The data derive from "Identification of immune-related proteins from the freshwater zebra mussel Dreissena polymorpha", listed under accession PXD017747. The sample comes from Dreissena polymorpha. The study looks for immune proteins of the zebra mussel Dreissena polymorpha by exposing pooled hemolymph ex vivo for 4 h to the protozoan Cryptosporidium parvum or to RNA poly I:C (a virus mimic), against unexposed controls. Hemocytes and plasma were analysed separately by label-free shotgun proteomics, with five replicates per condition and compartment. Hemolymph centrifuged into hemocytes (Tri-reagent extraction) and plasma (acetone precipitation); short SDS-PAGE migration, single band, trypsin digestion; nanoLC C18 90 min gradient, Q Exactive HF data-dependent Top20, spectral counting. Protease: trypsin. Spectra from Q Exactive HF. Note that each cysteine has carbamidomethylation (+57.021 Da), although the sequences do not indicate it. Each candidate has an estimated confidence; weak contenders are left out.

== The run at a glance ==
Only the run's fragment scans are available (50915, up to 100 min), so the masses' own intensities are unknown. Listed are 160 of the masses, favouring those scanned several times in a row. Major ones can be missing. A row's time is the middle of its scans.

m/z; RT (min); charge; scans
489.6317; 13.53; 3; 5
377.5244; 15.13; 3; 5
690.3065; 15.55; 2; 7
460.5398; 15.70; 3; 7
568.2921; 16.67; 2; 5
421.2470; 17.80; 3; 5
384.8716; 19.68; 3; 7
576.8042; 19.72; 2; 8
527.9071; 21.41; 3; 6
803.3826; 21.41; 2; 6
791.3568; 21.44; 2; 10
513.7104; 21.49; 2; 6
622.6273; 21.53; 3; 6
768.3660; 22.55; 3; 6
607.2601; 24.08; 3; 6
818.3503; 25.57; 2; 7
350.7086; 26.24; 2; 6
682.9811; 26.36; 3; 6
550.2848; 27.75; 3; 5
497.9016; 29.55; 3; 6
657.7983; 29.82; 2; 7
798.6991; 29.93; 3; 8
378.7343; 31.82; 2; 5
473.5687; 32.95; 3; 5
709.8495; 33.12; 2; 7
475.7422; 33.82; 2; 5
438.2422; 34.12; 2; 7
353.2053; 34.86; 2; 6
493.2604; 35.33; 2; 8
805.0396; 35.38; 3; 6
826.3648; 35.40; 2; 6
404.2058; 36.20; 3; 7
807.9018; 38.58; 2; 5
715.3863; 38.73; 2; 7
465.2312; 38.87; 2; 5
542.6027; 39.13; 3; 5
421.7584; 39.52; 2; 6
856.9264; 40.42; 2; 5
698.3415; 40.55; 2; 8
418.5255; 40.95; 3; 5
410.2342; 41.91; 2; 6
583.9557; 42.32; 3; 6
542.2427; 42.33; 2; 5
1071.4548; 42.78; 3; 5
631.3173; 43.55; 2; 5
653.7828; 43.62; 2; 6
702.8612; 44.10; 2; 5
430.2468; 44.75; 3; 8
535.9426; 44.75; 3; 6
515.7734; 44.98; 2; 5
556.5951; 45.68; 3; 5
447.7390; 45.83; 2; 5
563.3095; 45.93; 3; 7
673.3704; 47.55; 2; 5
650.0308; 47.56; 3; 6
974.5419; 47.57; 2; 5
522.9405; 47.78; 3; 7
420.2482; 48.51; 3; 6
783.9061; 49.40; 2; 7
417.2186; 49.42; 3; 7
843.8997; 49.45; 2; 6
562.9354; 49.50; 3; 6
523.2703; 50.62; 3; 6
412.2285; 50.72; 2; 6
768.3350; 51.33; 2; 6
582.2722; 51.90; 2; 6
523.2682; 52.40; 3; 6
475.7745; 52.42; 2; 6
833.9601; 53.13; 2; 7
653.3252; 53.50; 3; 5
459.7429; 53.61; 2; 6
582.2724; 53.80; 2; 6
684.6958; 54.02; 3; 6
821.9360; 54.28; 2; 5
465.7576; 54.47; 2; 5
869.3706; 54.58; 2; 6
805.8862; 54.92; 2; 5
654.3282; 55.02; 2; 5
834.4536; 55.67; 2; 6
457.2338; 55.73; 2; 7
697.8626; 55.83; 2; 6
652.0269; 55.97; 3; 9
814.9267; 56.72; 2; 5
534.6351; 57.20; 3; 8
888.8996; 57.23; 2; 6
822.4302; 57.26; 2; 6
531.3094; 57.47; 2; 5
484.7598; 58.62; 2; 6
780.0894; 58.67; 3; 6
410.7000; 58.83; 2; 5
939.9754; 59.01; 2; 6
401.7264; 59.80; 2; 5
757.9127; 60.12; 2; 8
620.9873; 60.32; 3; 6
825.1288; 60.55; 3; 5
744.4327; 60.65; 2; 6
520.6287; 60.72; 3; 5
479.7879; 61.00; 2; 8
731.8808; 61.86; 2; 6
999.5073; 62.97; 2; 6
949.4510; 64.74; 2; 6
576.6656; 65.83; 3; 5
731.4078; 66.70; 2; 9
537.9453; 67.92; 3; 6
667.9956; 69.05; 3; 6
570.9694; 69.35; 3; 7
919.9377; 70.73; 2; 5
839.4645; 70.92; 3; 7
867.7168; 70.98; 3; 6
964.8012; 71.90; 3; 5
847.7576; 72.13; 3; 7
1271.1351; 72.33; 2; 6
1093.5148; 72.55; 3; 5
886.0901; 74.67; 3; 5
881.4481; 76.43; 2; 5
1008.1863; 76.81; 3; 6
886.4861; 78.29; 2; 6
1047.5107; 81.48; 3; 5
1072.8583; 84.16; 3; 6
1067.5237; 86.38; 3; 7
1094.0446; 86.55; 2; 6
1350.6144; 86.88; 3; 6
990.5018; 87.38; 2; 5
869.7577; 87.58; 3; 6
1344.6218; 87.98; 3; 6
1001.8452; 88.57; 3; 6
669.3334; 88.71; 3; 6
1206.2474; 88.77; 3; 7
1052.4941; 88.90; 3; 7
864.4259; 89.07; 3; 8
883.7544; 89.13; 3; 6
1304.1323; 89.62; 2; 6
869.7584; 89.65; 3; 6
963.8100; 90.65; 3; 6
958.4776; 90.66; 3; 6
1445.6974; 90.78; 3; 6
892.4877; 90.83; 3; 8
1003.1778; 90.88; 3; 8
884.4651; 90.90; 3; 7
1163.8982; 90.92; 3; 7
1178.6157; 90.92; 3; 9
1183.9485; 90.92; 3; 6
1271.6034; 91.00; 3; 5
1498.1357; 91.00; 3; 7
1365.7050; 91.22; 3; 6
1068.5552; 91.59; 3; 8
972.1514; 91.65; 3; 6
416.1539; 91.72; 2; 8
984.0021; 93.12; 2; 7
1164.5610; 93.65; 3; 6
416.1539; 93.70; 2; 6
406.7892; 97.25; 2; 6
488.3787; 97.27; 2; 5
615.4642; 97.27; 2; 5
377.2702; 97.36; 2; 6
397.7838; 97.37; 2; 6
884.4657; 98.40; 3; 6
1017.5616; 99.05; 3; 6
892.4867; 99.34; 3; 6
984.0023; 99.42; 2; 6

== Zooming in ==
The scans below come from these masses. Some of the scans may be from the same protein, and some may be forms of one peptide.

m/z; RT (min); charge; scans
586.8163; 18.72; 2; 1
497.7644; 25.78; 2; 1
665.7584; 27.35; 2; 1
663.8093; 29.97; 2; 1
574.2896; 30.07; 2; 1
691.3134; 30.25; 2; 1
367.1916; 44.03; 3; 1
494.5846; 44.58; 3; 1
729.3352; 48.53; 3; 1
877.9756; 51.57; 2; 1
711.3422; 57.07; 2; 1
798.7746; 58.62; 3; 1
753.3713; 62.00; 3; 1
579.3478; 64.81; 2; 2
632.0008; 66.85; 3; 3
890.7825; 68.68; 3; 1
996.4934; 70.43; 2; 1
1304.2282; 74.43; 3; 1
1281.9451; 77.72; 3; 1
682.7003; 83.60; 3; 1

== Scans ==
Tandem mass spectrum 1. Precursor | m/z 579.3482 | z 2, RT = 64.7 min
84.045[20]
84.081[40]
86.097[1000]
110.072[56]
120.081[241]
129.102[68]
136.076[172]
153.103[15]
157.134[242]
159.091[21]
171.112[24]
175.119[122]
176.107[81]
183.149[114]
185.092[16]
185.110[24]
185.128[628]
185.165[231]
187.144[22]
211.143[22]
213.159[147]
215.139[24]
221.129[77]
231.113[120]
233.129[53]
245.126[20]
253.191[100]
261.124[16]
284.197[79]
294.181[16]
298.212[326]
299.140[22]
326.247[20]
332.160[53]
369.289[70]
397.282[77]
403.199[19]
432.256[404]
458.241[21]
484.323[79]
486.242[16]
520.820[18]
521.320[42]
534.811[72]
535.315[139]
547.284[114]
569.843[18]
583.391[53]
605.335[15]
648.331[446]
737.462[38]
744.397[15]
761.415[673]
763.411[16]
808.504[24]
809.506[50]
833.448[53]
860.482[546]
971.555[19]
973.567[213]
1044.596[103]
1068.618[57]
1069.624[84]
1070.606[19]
ID: IAIVITDGLSR
Chance of being right: 0.99
Lower-ranked matches: none close
Peak labels:
ion	m/z
Imm-L/I	86.10
a2+	157.13
int. GL	171.11
y1+	175.12
b2+	185.13
int. IV-CO	185.17
int. IT-CO	187.14
int. IV	213.16
int. IT	215.14
y2-NH3+	245.13
int. AIV	284.20
b3+	298.21
a4+	369.29
b4+	397.28
y4+	432.26
y5+	547.28
y6+	648.33
y7+	761.42
y8+	860.48
y9+	973.57
y10+	1044.60

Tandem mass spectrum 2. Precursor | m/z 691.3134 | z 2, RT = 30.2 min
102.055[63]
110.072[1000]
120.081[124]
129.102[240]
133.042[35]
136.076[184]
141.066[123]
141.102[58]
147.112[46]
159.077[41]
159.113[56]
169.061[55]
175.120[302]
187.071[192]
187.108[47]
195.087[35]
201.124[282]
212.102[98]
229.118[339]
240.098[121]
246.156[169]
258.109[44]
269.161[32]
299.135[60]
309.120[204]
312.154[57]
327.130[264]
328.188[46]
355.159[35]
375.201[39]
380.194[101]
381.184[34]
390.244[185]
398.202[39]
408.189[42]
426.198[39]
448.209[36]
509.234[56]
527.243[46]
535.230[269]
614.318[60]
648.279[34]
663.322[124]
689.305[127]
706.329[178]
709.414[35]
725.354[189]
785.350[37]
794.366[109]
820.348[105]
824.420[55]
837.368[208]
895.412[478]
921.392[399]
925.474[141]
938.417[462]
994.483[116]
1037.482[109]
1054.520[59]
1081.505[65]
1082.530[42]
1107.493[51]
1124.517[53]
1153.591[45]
ID: EGASVTMK(+43.01)CEAR
Chance of being right: 0.90
Lower-ranked matches: none close
Peak labels:
ion	m/z
a1+	102.06
Imm-C(cam)	133.04
a2+	159.08
b2-H2O+	169.06
y1+	175.12
b2+	187.07
b3-H2O+	240.10
y2+	246.16
b3+	258.11
b4-H2O+	327.13
y3+	375.20
b5-H2O+	426.20
b6-H2O+	527.24
y4+	535.23
y5-NH3+	689.31
y5+	706.33
y6-NH3+	820.35
y6+	837.37
y7-NH3+	921.39
y7+	938.42
y8+	1037.48
y9-NH3+	1107.49
y9+	1124.52

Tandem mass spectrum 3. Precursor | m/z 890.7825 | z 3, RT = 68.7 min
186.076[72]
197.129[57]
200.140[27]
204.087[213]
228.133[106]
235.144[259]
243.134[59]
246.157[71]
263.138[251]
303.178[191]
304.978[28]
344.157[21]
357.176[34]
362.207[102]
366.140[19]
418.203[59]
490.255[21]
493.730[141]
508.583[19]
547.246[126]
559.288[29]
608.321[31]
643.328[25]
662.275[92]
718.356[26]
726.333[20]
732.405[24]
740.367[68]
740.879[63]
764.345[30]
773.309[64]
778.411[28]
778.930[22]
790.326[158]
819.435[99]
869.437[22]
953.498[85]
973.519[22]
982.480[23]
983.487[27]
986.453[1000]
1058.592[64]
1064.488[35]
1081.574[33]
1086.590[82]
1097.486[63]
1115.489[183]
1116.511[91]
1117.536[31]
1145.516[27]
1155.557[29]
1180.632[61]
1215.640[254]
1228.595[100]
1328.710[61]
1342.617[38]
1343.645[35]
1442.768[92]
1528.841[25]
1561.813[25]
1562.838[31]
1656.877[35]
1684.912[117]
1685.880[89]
ID: VYVVDRSPGLELNLEPVQDEDAGR
Chance of being right: 0.99
Lower-ranked matches: none close
Peak labels:
ion	m/z
int. PV	197.13
int. LN-CO	200.14
int. LN	228.13
a2+	235.14
int. LE	243.13
b2+	263.14
y3+	303.18
int. ELN	357.18
b3+	362.21
y4+	418.20
y9++	493.73
y5+	547.25
b11++	608.32
y6+	662.28
b6+	732.41
y7-NH3+	773.31
y7+	790.33
b7+	819.44
b9+	973.52
y9+	986.45
a10+	1058.59
b10+	1086.59
y10-H2O+	1097.49
y10+	1115.49
b11+	1215.64
y11+	1228.60
b12+	1328.71
y12+	1342.62
b13+	1442.77
b15+	1684.91

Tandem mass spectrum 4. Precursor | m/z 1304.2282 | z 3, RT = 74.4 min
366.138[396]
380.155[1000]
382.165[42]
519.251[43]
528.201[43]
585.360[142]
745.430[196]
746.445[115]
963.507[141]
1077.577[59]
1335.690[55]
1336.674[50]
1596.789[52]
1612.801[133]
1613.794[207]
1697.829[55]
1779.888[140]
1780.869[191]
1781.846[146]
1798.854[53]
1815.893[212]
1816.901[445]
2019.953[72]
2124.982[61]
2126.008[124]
ID: no confident match

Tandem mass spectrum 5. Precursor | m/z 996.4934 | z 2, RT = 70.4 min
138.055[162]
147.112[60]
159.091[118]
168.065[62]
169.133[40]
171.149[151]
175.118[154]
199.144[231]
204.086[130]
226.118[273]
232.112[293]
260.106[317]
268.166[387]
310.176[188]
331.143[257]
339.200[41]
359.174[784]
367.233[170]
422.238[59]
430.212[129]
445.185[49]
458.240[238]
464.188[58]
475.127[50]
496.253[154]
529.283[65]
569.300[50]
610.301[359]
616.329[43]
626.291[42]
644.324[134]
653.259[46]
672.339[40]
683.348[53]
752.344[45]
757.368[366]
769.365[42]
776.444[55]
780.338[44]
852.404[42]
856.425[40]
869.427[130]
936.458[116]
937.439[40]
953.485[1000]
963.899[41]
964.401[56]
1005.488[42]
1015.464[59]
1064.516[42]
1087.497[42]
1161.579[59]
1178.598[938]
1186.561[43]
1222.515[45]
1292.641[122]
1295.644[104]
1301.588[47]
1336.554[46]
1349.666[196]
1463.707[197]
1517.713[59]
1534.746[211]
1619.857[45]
ID: VVCVANGNPQPVFNWYK
Chance of being right: 0.99
Lower-ranked matches: none close
Peak labels:
ion	m/z
y1+	147.11
Imm-W	159.09
a2+	171.15
b2+	199.14
int. PQ	226.12
int. VC-CO	232.11
int. VC	260.11
y2+	310.18
int. CVA	331.14
b3+	359.17
int. PQPV	422.24
int. VCVA	430.21
int. CVAN	445.19
b4+	458.24
y3+	496.25
b5+	529.28
y4+	610.30
b6-NH3+	626.29
int. PQPVFN	683.35
y5+	757.37
y6+	856.43
y7-NH3+	936.46
y7+	953.49
y8-NH3+	1064.52
y9-NH3+	1161.58
y9+	1178.60
y10+	1292.64
y11+	1349.67
y12+	1463.71
y13-NH3+	1517.71
y13+	1534.75

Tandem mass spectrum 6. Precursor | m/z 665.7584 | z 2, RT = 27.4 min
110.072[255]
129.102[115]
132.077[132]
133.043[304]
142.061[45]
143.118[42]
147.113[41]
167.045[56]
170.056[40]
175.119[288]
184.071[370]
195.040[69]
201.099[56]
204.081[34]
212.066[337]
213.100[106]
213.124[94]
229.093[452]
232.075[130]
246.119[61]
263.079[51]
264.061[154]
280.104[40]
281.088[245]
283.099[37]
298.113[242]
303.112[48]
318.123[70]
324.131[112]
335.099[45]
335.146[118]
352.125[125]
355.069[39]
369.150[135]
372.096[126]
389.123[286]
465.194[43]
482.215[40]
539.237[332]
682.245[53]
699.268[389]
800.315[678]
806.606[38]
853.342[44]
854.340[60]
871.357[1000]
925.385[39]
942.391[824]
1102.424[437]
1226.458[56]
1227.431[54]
ID: NNCAATCGFCR
Chance of being right: 0.99
Lower-ranked matches: none close
Peak labels:
ion	m/z
Imm-C(cam)	133.04
y1+	175.12
a2+	201.10
int. CA-CO	204.08
b2-NH3+	212.07
b2+	229.09
int. CA	232.08
int. CAA	303.11
y2-NH3+	318.12
y2+	335.15
b3-NH3+	372.10
b3+	389.12
y3-NH3+	465.19
y3+	482.22
y4+	539.24
y5-NH3+	682.25
y5+	699.27
y6+	800.32
y7-H2O+	853.34
y7+	871.36
y8+	942.39
y9+	1102.42

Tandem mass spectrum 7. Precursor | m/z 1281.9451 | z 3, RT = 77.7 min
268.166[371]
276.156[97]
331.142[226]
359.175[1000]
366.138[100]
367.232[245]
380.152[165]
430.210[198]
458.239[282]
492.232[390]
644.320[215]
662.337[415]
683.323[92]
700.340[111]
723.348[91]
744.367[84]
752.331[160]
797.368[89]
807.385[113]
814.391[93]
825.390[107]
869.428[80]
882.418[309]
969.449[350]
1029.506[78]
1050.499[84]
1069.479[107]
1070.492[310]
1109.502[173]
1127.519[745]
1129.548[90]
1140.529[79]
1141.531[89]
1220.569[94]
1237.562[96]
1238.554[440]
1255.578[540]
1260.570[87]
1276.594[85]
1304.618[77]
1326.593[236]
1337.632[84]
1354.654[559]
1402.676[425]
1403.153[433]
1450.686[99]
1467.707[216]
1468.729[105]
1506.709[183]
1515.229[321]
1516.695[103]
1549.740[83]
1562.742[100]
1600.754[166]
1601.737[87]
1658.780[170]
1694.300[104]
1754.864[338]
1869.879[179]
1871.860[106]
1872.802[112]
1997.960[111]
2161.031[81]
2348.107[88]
ID: VVCVANGNPQPVFNWYKDGTEIVQGTSGYGLSEEK selected as M+1
Chance of being right: 0.80
Lower-ranked matches: VVCVAN(+0.98)GNPQPVFNWYKDGTEIVQGTSGYGLSEEK - 0.15
Either deamidation, or the instrument picked a heavier isotope.
Peak labels under the best match:
ion	m/z
y2+	276.16
int. CVA	331.14
b3+	359.18
int. VCVA	430.21
b4+	458.24
y4+	492.23
y6-H2O+	644.32
y6+	662.34
b7-NH3+	683.32
b7+	700.34
b8-NH3+	797.37
y7-H2O+	807.39
b8+	814.39
y7+	825.39
y17-NH3++	869.43
y8+	882.42
y9+	969.45
y10+	1070.49
y11-H2O+	1109.50
y11+	1127.52
y12-H2O+	1237.56
y12-NH3+	1238.55
y12+	1255.58
y23++	1304.62
y13-NH3+	1337.63
y13+	1354.65
y25++	1402.68
y14-NH3+	1450.69
y14+	1467.71
y27-NH3++	1506.71
y27++	1515.23
y29++	1600.75
y17+	1754.86
y18+	1869.88
y19+	1997.96
y20+	2161.03

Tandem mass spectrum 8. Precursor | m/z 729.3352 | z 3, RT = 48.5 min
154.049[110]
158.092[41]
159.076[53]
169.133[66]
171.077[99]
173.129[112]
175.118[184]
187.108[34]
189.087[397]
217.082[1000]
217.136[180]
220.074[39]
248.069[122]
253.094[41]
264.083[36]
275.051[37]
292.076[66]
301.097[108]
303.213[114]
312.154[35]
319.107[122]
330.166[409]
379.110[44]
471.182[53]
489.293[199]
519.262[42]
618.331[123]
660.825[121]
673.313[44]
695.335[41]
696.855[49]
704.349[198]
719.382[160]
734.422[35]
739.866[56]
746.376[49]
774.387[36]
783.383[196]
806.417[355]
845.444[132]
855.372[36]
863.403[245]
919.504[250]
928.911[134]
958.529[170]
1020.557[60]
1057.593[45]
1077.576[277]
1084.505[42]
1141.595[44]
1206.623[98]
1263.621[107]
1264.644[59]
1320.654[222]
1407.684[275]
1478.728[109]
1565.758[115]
ID: SEIMCSASGGEGTLSTEWRK
Chance of being right: 0.99
Lower-ranked matches: none close
Peak labels:
ion	m/z
int. SA	159.08
a2+	189.09
b2+	217.08
int. CS-CO	220.07
int. CS	248.07
int. MC-CO	264.08
int. MC	292.08
int. CSA-H2O	301.10
y2+	303.21
b3-H2O+	312.15
int. CSA	319.11
b3+	330.17
int. MCS	379.11
y3+	489.29
y4+	618.33
y12++	660.83
y13-H2O++	695.34
y13++	704.35
y5+	719.38
y14++	739.87
y15-H2O++	774.39
y15++	783.38
y6+	806.42
y16++	863.40
y7+	919.50
y17++	928.91
y8+	1020.56
y9+	1077.58
y10+	1206.62
y11+	1263.62
y12+	1320.65
y13+	1407.68
y14+	1478.73
y15+	1565.76

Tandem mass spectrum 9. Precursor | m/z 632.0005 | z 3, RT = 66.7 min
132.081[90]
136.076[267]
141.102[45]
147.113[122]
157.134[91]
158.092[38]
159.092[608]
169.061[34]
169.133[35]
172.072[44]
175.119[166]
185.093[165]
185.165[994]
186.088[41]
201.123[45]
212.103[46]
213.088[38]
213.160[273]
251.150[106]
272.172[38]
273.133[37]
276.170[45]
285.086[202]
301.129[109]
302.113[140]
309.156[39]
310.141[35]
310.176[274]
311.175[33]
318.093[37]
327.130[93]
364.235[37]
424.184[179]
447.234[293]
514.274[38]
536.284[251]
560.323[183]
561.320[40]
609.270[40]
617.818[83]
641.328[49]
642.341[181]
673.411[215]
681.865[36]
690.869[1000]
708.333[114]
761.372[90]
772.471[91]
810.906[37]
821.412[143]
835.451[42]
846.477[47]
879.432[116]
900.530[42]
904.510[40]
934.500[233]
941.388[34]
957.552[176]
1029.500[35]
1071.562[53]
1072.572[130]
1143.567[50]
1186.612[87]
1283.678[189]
ID: VIWDPPNDGGAVILHYK
Chance of being right: 0.99
Lower-ranked matches: none close
Peak labels:
ion	m/z
Imm-Y	136.08
y1+	147.11
Imm-W	159.09
int. DP-CO	185.09
a2+	185.17
int. GGA	186.09
int. PN	212.10
int. DP	213.09
b2+	213.16
int. LH	251.15
int. HY-CO	273.13
int. HY	301.13
int. WD	302.11
int. PPN	309.16
int. DPP	310.14
y2+	310.18
int. PND	327.13
int. ILH	364.24
int. DPPN	424.18
y3+	447.23
y4+	560.32
y12++	642.34
y5+	673.41
y13-H2O++	681.87
y13++	690.87
y6+	772.47
y8+	900.53
y9+	957.55
y10+	1072.57
y11+	1186.61
y12+	1283.68

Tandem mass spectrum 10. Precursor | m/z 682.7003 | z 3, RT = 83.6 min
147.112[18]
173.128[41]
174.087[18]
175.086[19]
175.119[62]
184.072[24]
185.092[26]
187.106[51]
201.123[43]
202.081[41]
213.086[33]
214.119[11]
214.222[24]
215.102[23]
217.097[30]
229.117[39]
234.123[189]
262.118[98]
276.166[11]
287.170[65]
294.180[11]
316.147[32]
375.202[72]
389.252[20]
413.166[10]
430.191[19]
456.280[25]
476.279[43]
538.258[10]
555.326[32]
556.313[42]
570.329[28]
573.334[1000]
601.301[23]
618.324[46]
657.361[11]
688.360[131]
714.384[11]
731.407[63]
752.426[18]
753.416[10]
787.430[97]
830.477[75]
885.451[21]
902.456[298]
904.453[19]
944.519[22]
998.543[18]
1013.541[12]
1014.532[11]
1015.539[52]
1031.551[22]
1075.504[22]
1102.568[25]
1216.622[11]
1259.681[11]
ID: NFLKDLVNSLDVDPSLTR
Chance of being right: 0.99
Lower-ranked matches: none close
Peak labels:
ion	m/z
int. SL-CO	173.13
int. NS-CO	174.09
y1+	175.12
int. NS-H2O	184.07
int. PS	185.09
int. DV-CO	187.11
int. SL	201.12
int. NS	202.08
int. DP	213.09
int. VN	214.12
int. DV	215.10
int. DL	229.12
a2+	234.12
b2+	262.12
y2+	276.17
y5++	287.17
int. SLD	316.15
b3+	375.20
y3+	389.25
int. NSLD	430.19
int. KDLV	456.28
y4+	476.28
y5-H2O+	555.33
y5-NH3+	556.31
y5+	573.33
b5-NH3+	601.30
b5+	618.32
y6+	688.36
b6-NH3+	714.38
b6+	731.41
y7+	787.43
b7+	830.48
y8+	902.46
b8+	944.52
b9-H2O+	1013.54
b9-NH3+	1014.53
y9+	1015.54
b9+	1031.55
y10+	1102.57
y11+	1216.62

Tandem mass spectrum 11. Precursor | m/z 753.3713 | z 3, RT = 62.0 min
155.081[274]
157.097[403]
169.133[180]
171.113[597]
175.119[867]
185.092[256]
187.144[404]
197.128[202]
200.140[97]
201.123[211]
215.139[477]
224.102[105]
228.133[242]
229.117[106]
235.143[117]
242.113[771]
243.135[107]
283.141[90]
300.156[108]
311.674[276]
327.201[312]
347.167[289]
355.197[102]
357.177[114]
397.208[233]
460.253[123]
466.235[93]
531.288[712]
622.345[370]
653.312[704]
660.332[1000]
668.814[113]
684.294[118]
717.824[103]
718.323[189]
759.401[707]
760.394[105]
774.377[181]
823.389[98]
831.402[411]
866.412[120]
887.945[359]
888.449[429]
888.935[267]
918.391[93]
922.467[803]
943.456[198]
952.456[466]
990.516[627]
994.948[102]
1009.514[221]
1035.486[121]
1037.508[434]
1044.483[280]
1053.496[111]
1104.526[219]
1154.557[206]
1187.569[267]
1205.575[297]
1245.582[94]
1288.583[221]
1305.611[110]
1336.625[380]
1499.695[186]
ID: SPGLELNLEPVQDEDAGRYR
Chance of being right: 0.99
Lower-ranked matches: none close
Peak labels:
ion	m/z
a2+	157.10
y1+	175.12
b2+	185.09
b3-H2O+	224.10
b3+	242.11
int. GLE	300.16
y5++	311.67
a4+	327.20
b4+	355.20
int. ELN	357.18
int. PGLE	397.21
b5-H2O+	466.24
y5+	622.35
y11++	653.31
y12++	717.82
y13++	774.38
y14++	831.40
y7+	866.41
y15++	887.95
y15++ 13C	888.45
y16-H2O++	943.46
y16++	952.46
y18++	1037.51
y11-NH3+	1288.58
y11+	1305.61

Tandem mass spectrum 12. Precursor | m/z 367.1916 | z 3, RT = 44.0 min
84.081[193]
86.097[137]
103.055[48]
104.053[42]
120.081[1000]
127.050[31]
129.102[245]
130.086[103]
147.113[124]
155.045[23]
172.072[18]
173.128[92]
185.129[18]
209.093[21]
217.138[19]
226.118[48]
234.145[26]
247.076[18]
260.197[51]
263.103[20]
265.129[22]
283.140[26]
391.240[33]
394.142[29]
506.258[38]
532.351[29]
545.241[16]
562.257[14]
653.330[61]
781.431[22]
ID: FGNKFDMLK
Chance of being right: 0.99
Lower-ranked matches: none close
Peak labels:
ion	m/z
Imm-K-NH3	84.08
Imm-L/I	86.10
Imm-M	104.05
Imm-F	120.08
y1-H2O+	129.10
y1-NH3+	130.09
y1+	147.11
int. GN	172.07
int. DM	247.08
y2+	260.20
int. FD	263.10
y3+	391.24
int. FDM	394.14
y4+	506.26
y5+	653.33
y6+	781.43

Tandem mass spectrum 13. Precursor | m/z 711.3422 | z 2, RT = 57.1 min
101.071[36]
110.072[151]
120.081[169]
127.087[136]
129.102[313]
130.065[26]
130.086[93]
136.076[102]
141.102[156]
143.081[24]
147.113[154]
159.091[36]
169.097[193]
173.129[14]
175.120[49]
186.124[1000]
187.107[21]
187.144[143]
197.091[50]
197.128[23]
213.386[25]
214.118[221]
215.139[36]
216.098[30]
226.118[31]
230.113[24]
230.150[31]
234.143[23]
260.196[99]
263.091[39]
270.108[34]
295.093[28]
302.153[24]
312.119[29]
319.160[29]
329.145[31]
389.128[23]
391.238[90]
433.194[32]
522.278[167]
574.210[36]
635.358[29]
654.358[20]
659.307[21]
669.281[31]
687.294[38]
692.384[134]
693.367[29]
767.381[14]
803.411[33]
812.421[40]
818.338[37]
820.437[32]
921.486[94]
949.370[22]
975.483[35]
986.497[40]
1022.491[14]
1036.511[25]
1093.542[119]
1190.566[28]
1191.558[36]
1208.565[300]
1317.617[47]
ID: NVDGDTQGIMMIK
Chance of being right: 0.99
Lower-ranked matches: none close
Peak labels:
ion	m/z
Imm-Q	101.07
y1-H2O+	129.10
y1-NH3+	130.09
y1+	147.11
a2+	186.12
b2-NH3+	197.09
b2+	214.12
int. TQ	230.11
y2+	260.20
int. GIM	302.15
b3-NH3+	312.12
b3+	329.15
int. DGDT	389.13
y3+	391.24
int. GIMM	433.19
y4+	522.28
y5+	635.36
y6+	692.38
y7-NH3+	803.41
y7+	820.44
y8+	921.49
y9+	1036.51
y10+	1093.54
y11-H2O+	1190.57
y11+	1208.57

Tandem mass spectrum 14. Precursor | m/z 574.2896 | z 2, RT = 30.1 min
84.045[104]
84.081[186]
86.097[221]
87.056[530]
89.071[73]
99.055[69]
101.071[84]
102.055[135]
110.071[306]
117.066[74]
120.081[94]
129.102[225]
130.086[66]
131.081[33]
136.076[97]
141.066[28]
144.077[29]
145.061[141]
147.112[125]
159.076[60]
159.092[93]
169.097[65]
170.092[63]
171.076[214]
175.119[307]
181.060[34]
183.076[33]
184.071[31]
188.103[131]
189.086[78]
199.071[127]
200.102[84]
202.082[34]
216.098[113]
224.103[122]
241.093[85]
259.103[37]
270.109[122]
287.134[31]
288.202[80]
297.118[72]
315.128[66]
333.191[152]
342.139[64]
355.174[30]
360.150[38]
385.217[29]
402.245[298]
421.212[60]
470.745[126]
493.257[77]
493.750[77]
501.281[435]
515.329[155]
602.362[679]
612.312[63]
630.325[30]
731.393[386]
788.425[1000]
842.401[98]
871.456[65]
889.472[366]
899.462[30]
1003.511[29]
ID: GSNTGESINIR
Chance of being right: 0.99
Lower-ranked matches: none close
Peak labels:
ion	m/z
Imm-E-H2O	84.05
Imm-L/I	86.10
Imm-N	87.06
Imm-E	102.06
a2+	117.07
int. TG-CO	131.08
int. TG-H2O	141.07
b2+	145.06
int. TG	159.08
y1+	175.12
int. SN-H2O	184.07
int. NT-CO	188.10
int. SN	202.08
int. NT	216.10
b3-H2O+	241.09
b3+	259.10
y2+	288.20
b4-H2O+	342.14
b4+	360.15
y3-NH3+	385.22
y3+	402.25
y9-H2O++	493.26
y9-NH3++	493.75
y4+	515.33
y5+	602.36
y7+	788.43
y8-H2O+	871.46
y8+	889.47
y9+	1003.51

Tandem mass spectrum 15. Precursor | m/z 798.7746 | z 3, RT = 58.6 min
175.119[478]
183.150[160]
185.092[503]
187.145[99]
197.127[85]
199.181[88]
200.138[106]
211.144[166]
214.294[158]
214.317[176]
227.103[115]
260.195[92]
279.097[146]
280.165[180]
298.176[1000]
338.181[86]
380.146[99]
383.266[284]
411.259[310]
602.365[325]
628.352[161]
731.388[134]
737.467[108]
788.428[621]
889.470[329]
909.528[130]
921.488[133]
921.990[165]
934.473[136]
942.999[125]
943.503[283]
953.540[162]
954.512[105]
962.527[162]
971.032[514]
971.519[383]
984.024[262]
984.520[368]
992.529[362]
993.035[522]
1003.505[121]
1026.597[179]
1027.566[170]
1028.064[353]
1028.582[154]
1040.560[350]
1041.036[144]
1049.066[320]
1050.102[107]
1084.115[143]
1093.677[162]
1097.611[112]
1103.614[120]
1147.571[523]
Relative to scan 14, this peptide measures about 1246.74 Da heavier. Recurring here: that scan's y1+, y5+, y7+, y8+ and y9+.
ID: SPLIVARPELK(+43.01)GSNTGESINIR
Chance of being right: 0.90
Lower-ranked matches: none close
Peak labels:
ion	m/z
y1+	175.12
int. PL-CO	183.15
b2+	185.09
int. PL	211.14
int. PE	227.10
b3-H2O+	280.17
b3+	298.18
a4+	383.27
b4+	411.26
y5+	602.37
b7+	737.47
y7+	788.43
y8+	889.47
y17-NH3++	934.47
y17++	943.00
y18-NH3++	984.02
y18-NH3++ 13C	984.52
y18++	992.53
y18++ 13C	993.04
y9+	1003.51
y19-NH3++	1040.56
y19++	1049.07
y11+	1147.57

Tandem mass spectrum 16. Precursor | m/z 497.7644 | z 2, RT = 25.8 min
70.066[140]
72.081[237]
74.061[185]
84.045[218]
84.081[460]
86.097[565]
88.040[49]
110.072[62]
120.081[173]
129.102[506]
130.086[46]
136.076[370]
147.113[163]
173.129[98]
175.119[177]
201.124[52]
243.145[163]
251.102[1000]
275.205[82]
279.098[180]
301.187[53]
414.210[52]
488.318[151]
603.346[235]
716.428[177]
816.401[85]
ID: DYIDVNKK
Chance of being right: 0.99
Lower-ranked matches: none close
Peak labels:
ion	m/z
Imm-V	72.08
Imm-K-NH3	84.08
Imm-L/I	86.10
a1+	88.04
y1-H2O+	129.10
y1-NH3+	130.09
Imm-Y	136.08
y1+	147.11
int. NK	243.15
a2+	251.10
y2+	275.21
b2+	279.10
y4+	488.32
y5+	603.35
y6+	716.43

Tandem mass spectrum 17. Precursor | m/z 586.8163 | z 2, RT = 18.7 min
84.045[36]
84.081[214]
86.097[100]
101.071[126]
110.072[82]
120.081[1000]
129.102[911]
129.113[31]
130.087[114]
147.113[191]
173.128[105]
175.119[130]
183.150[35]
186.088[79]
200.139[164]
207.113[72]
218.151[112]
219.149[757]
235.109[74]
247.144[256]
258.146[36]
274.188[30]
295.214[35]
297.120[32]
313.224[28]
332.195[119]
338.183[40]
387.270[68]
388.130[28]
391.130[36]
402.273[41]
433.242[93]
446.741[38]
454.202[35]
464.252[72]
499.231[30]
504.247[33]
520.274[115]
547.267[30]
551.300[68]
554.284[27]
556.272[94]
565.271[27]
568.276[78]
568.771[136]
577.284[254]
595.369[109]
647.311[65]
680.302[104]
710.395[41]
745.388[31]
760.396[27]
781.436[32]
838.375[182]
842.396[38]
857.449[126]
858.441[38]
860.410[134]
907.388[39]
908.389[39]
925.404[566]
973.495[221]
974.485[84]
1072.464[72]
ID: AKLDNNDALAK
Chance of being right: 0.99
Lower-ranked matches: none close
Peak labels:
ion	m/z
Imm-K-NH3	84.08
Imm-L/I	86.10
y1-H2O+	129.10
y1-NH3+	130.09
y1+	147.11
b2+	200.14
y2+	218.15
b3-H2O+	295.21
b3+	313.22
y4+	402.27
y10++	551.30
y7+	745.39
b8+	842.40
y8+	860.41
y9+	973.50

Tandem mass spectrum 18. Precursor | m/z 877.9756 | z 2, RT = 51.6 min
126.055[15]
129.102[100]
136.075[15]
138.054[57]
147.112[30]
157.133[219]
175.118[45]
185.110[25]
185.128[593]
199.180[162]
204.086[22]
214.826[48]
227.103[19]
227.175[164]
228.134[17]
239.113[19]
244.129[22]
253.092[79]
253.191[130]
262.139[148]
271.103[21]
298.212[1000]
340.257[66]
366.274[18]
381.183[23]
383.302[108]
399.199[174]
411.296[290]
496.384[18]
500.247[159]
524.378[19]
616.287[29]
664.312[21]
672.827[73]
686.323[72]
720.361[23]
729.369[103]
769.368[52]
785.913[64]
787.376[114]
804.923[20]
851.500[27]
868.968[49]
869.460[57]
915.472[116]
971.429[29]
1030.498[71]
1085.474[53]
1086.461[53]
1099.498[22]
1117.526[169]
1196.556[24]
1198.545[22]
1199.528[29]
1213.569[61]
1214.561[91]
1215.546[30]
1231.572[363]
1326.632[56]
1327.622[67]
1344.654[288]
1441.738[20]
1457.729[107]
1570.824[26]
ID: ALLLLNSDKTWTHDK
Chance of being right: 0.75
Lower-ranked matches: anything else - 0.25
Peak labels:
ion	m/z
y1-H2O+	129.10
y1+	147.11
a2+	157.13
b2+	185.13
int. LL-CO	199.18
int. LL	227.18
int. LN	228.13
int. TH	239.11
y2-H2O+	244.13
int. HD	253.09
y2+	262.14
b3+	298.21
int. LLL	340.26
y3-H2O+	381.18
a4+	383.30
y3+	399.20
b4+	411.30
a5+	496.38
y4+	500.25
b5+	524.38
y10++	616.29
y11-NH3++	664.31
y11++	672.83
y5+	686.32
y12-H2O++	720.36
y12++	729.37
y6-H2O+	769.37
y13++	785.91
y6+	787.38
b14++	804.92
precursor-H2O++	868.97
precursor-NH3++	869.46
y7+	915.47
y8+	1030.50
y9+	1117.53
y10-H2O+	1213.57
y10+	1231.57
y11-H2O+	1326.63
y11-NH3+	1327.62
y11+	1344.65
y12+	1457.73
y13+	1570.82

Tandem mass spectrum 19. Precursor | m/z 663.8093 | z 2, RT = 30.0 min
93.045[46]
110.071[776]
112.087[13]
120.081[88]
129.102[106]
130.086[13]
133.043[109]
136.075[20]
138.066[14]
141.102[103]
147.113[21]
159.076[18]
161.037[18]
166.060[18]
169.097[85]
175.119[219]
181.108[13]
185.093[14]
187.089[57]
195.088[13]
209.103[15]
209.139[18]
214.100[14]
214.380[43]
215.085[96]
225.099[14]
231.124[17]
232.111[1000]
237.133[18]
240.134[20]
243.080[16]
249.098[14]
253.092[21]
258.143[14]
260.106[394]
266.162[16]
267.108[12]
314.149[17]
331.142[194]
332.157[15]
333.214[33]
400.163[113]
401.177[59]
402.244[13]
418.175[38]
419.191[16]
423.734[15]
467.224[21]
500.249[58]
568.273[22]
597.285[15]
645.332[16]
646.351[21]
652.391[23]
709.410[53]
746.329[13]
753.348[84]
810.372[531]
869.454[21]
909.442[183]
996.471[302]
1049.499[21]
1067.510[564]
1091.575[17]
ID: CVASVGGQTYER
Chance of being right: 0.99
Lower-ranked matches: none close
Peak labels:
ion	m/z
Imm-R-NH3	112.09
a1+	133.04
Imm-Y	136.08
int. AS	159.08
y1+	175.12
a2+	232.11
int. VAS-H2O	240.13
int. VAS	258.14
b2+	260.11
b3+	331.14
b4-H2O+	400.16
b4+	418.18
y3+	467.22
y4+	568.27
y6+	753.35
y7+	810.37
y8+	909.44
y9+	996.47
y10-H2O+	1049.50
y10+	1067.51

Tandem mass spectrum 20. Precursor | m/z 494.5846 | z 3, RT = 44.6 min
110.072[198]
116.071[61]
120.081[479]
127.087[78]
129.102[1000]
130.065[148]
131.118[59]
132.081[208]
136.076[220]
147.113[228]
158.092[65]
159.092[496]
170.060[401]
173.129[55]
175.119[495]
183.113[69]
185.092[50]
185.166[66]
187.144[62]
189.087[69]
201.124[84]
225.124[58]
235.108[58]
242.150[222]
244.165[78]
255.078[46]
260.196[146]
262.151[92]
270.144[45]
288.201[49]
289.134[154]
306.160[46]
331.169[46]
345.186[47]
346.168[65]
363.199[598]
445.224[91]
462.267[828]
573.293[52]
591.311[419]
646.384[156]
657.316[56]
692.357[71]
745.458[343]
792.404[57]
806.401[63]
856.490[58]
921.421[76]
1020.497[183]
ID: WFKVDNTEVTSR
Chance of being right: 0.99
Lower-ranked matches: none close
Peak labels:
ion	m/z
Imm-F	120.08
y1-NH3+	158.09
Imm-W	159.09
int. VT-CO	173.13
y1+	175.12
int. VT-H2O	183.11
int. TS	189.09
int. VT	201.12
y2+	262.15
a2+	306.16
y3-H2O+	345.19
y3-NH3+	346.17
y3+	363.20
b3-NH3+	445.22
y4+	462.27
y5+	591.31
y6+	692.36
y7+	806.40
y8+	921.42

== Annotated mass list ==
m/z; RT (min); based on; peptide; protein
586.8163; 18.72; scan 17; AKLDNNDALAK; Isocitrate dehydrogenase [NADP] (A0A9D4R7W7)
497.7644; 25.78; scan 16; DYIDVNKK; Uncharacterized protein (A0A9D4M2L8)
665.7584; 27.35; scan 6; NNCAATCGFCR; Uncharacterized protein (A0A9D4K0X2)
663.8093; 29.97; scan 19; CVASVGGQTYER; Uncharacterized protein (A0A9D4M2L8)
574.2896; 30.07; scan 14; GSNTGESINIR; a variant or close relative of Uncharacterized protein (A0A9D4K0X2)
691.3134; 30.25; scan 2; EGASVTMK(+43.01)CEAR; Uncharacterized protein (A0A9D4M2L8)
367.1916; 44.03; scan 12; FGNKFDMLK; Uncharacterized protein (A0A9D4K0X2)
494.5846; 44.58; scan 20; WFKVDNTEVTSR; Uncharacterized protein (A0A9D4M2L8)
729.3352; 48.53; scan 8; SEIMCSASGGEGTLSTEWRK; Uncharacterized protein (A0A9D4M2L8)
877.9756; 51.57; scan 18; ALLLLNSDKTWTHDK (uncertain); -
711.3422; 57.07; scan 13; NVDGDTQGIMMIK; Uncharacterized protein (A0A9D4M2L8)
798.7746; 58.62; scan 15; SPLIVARPELK(+43.01)GSNTGESINIR; a variant or close relative of Uncharacterized protein (A0A9D4K0X2)
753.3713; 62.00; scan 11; SPGLELNLEPVQDEDAGRYR; Uncharacterized protein (A0A9D4M2L8)
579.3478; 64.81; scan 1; IAIVITDGLSR; Uncharacterized protein (A0A9D4K0X2)
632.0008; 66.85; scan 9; VIWDPPNDGGAVILHYK; Uncharacterized protein (A0A9D4M2L8)
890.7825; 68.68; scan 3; VYVVDRSPGLELNLEPVQDEDAGR; Uncharacterized protein (A0A9D4M2L8)
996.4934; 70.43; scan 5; VVCVANGNPQPVFNWYK; Uncharacterized protein (A0A9D4M2L8)
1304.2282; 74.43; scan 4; no label; -
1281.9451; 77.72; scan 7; VVCVANGNPQPVFNWYKDGTEIVQGTSGYGLSEEK selected as M+1 (uncertain); Uncharacterized protein (A0A9D4M2L8)
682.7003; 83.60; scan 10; NFLKDLVNSLDVDPSLTR; Uncharacterized protein (A0A9D4K0X2)

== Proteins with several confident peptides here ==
- Scans 1, 6, 10, 12, 14 and 15: 6 peptides of Uncharacterized protein (DPMN_103554, A0A9D4K0X2) or of its close relatives.
- Scans 2, 3, 5, 7, 8, 9, 11, 13, 16, 19 and 20: 11 peptides of Uncharacterized protein (DPMN_031592, A0A9D4M2L8). These scans cover residues 38-49, 55-92, 119-138, 251-263, 320-331, 440-474, 582-589 and 651-667 of its 913 residues.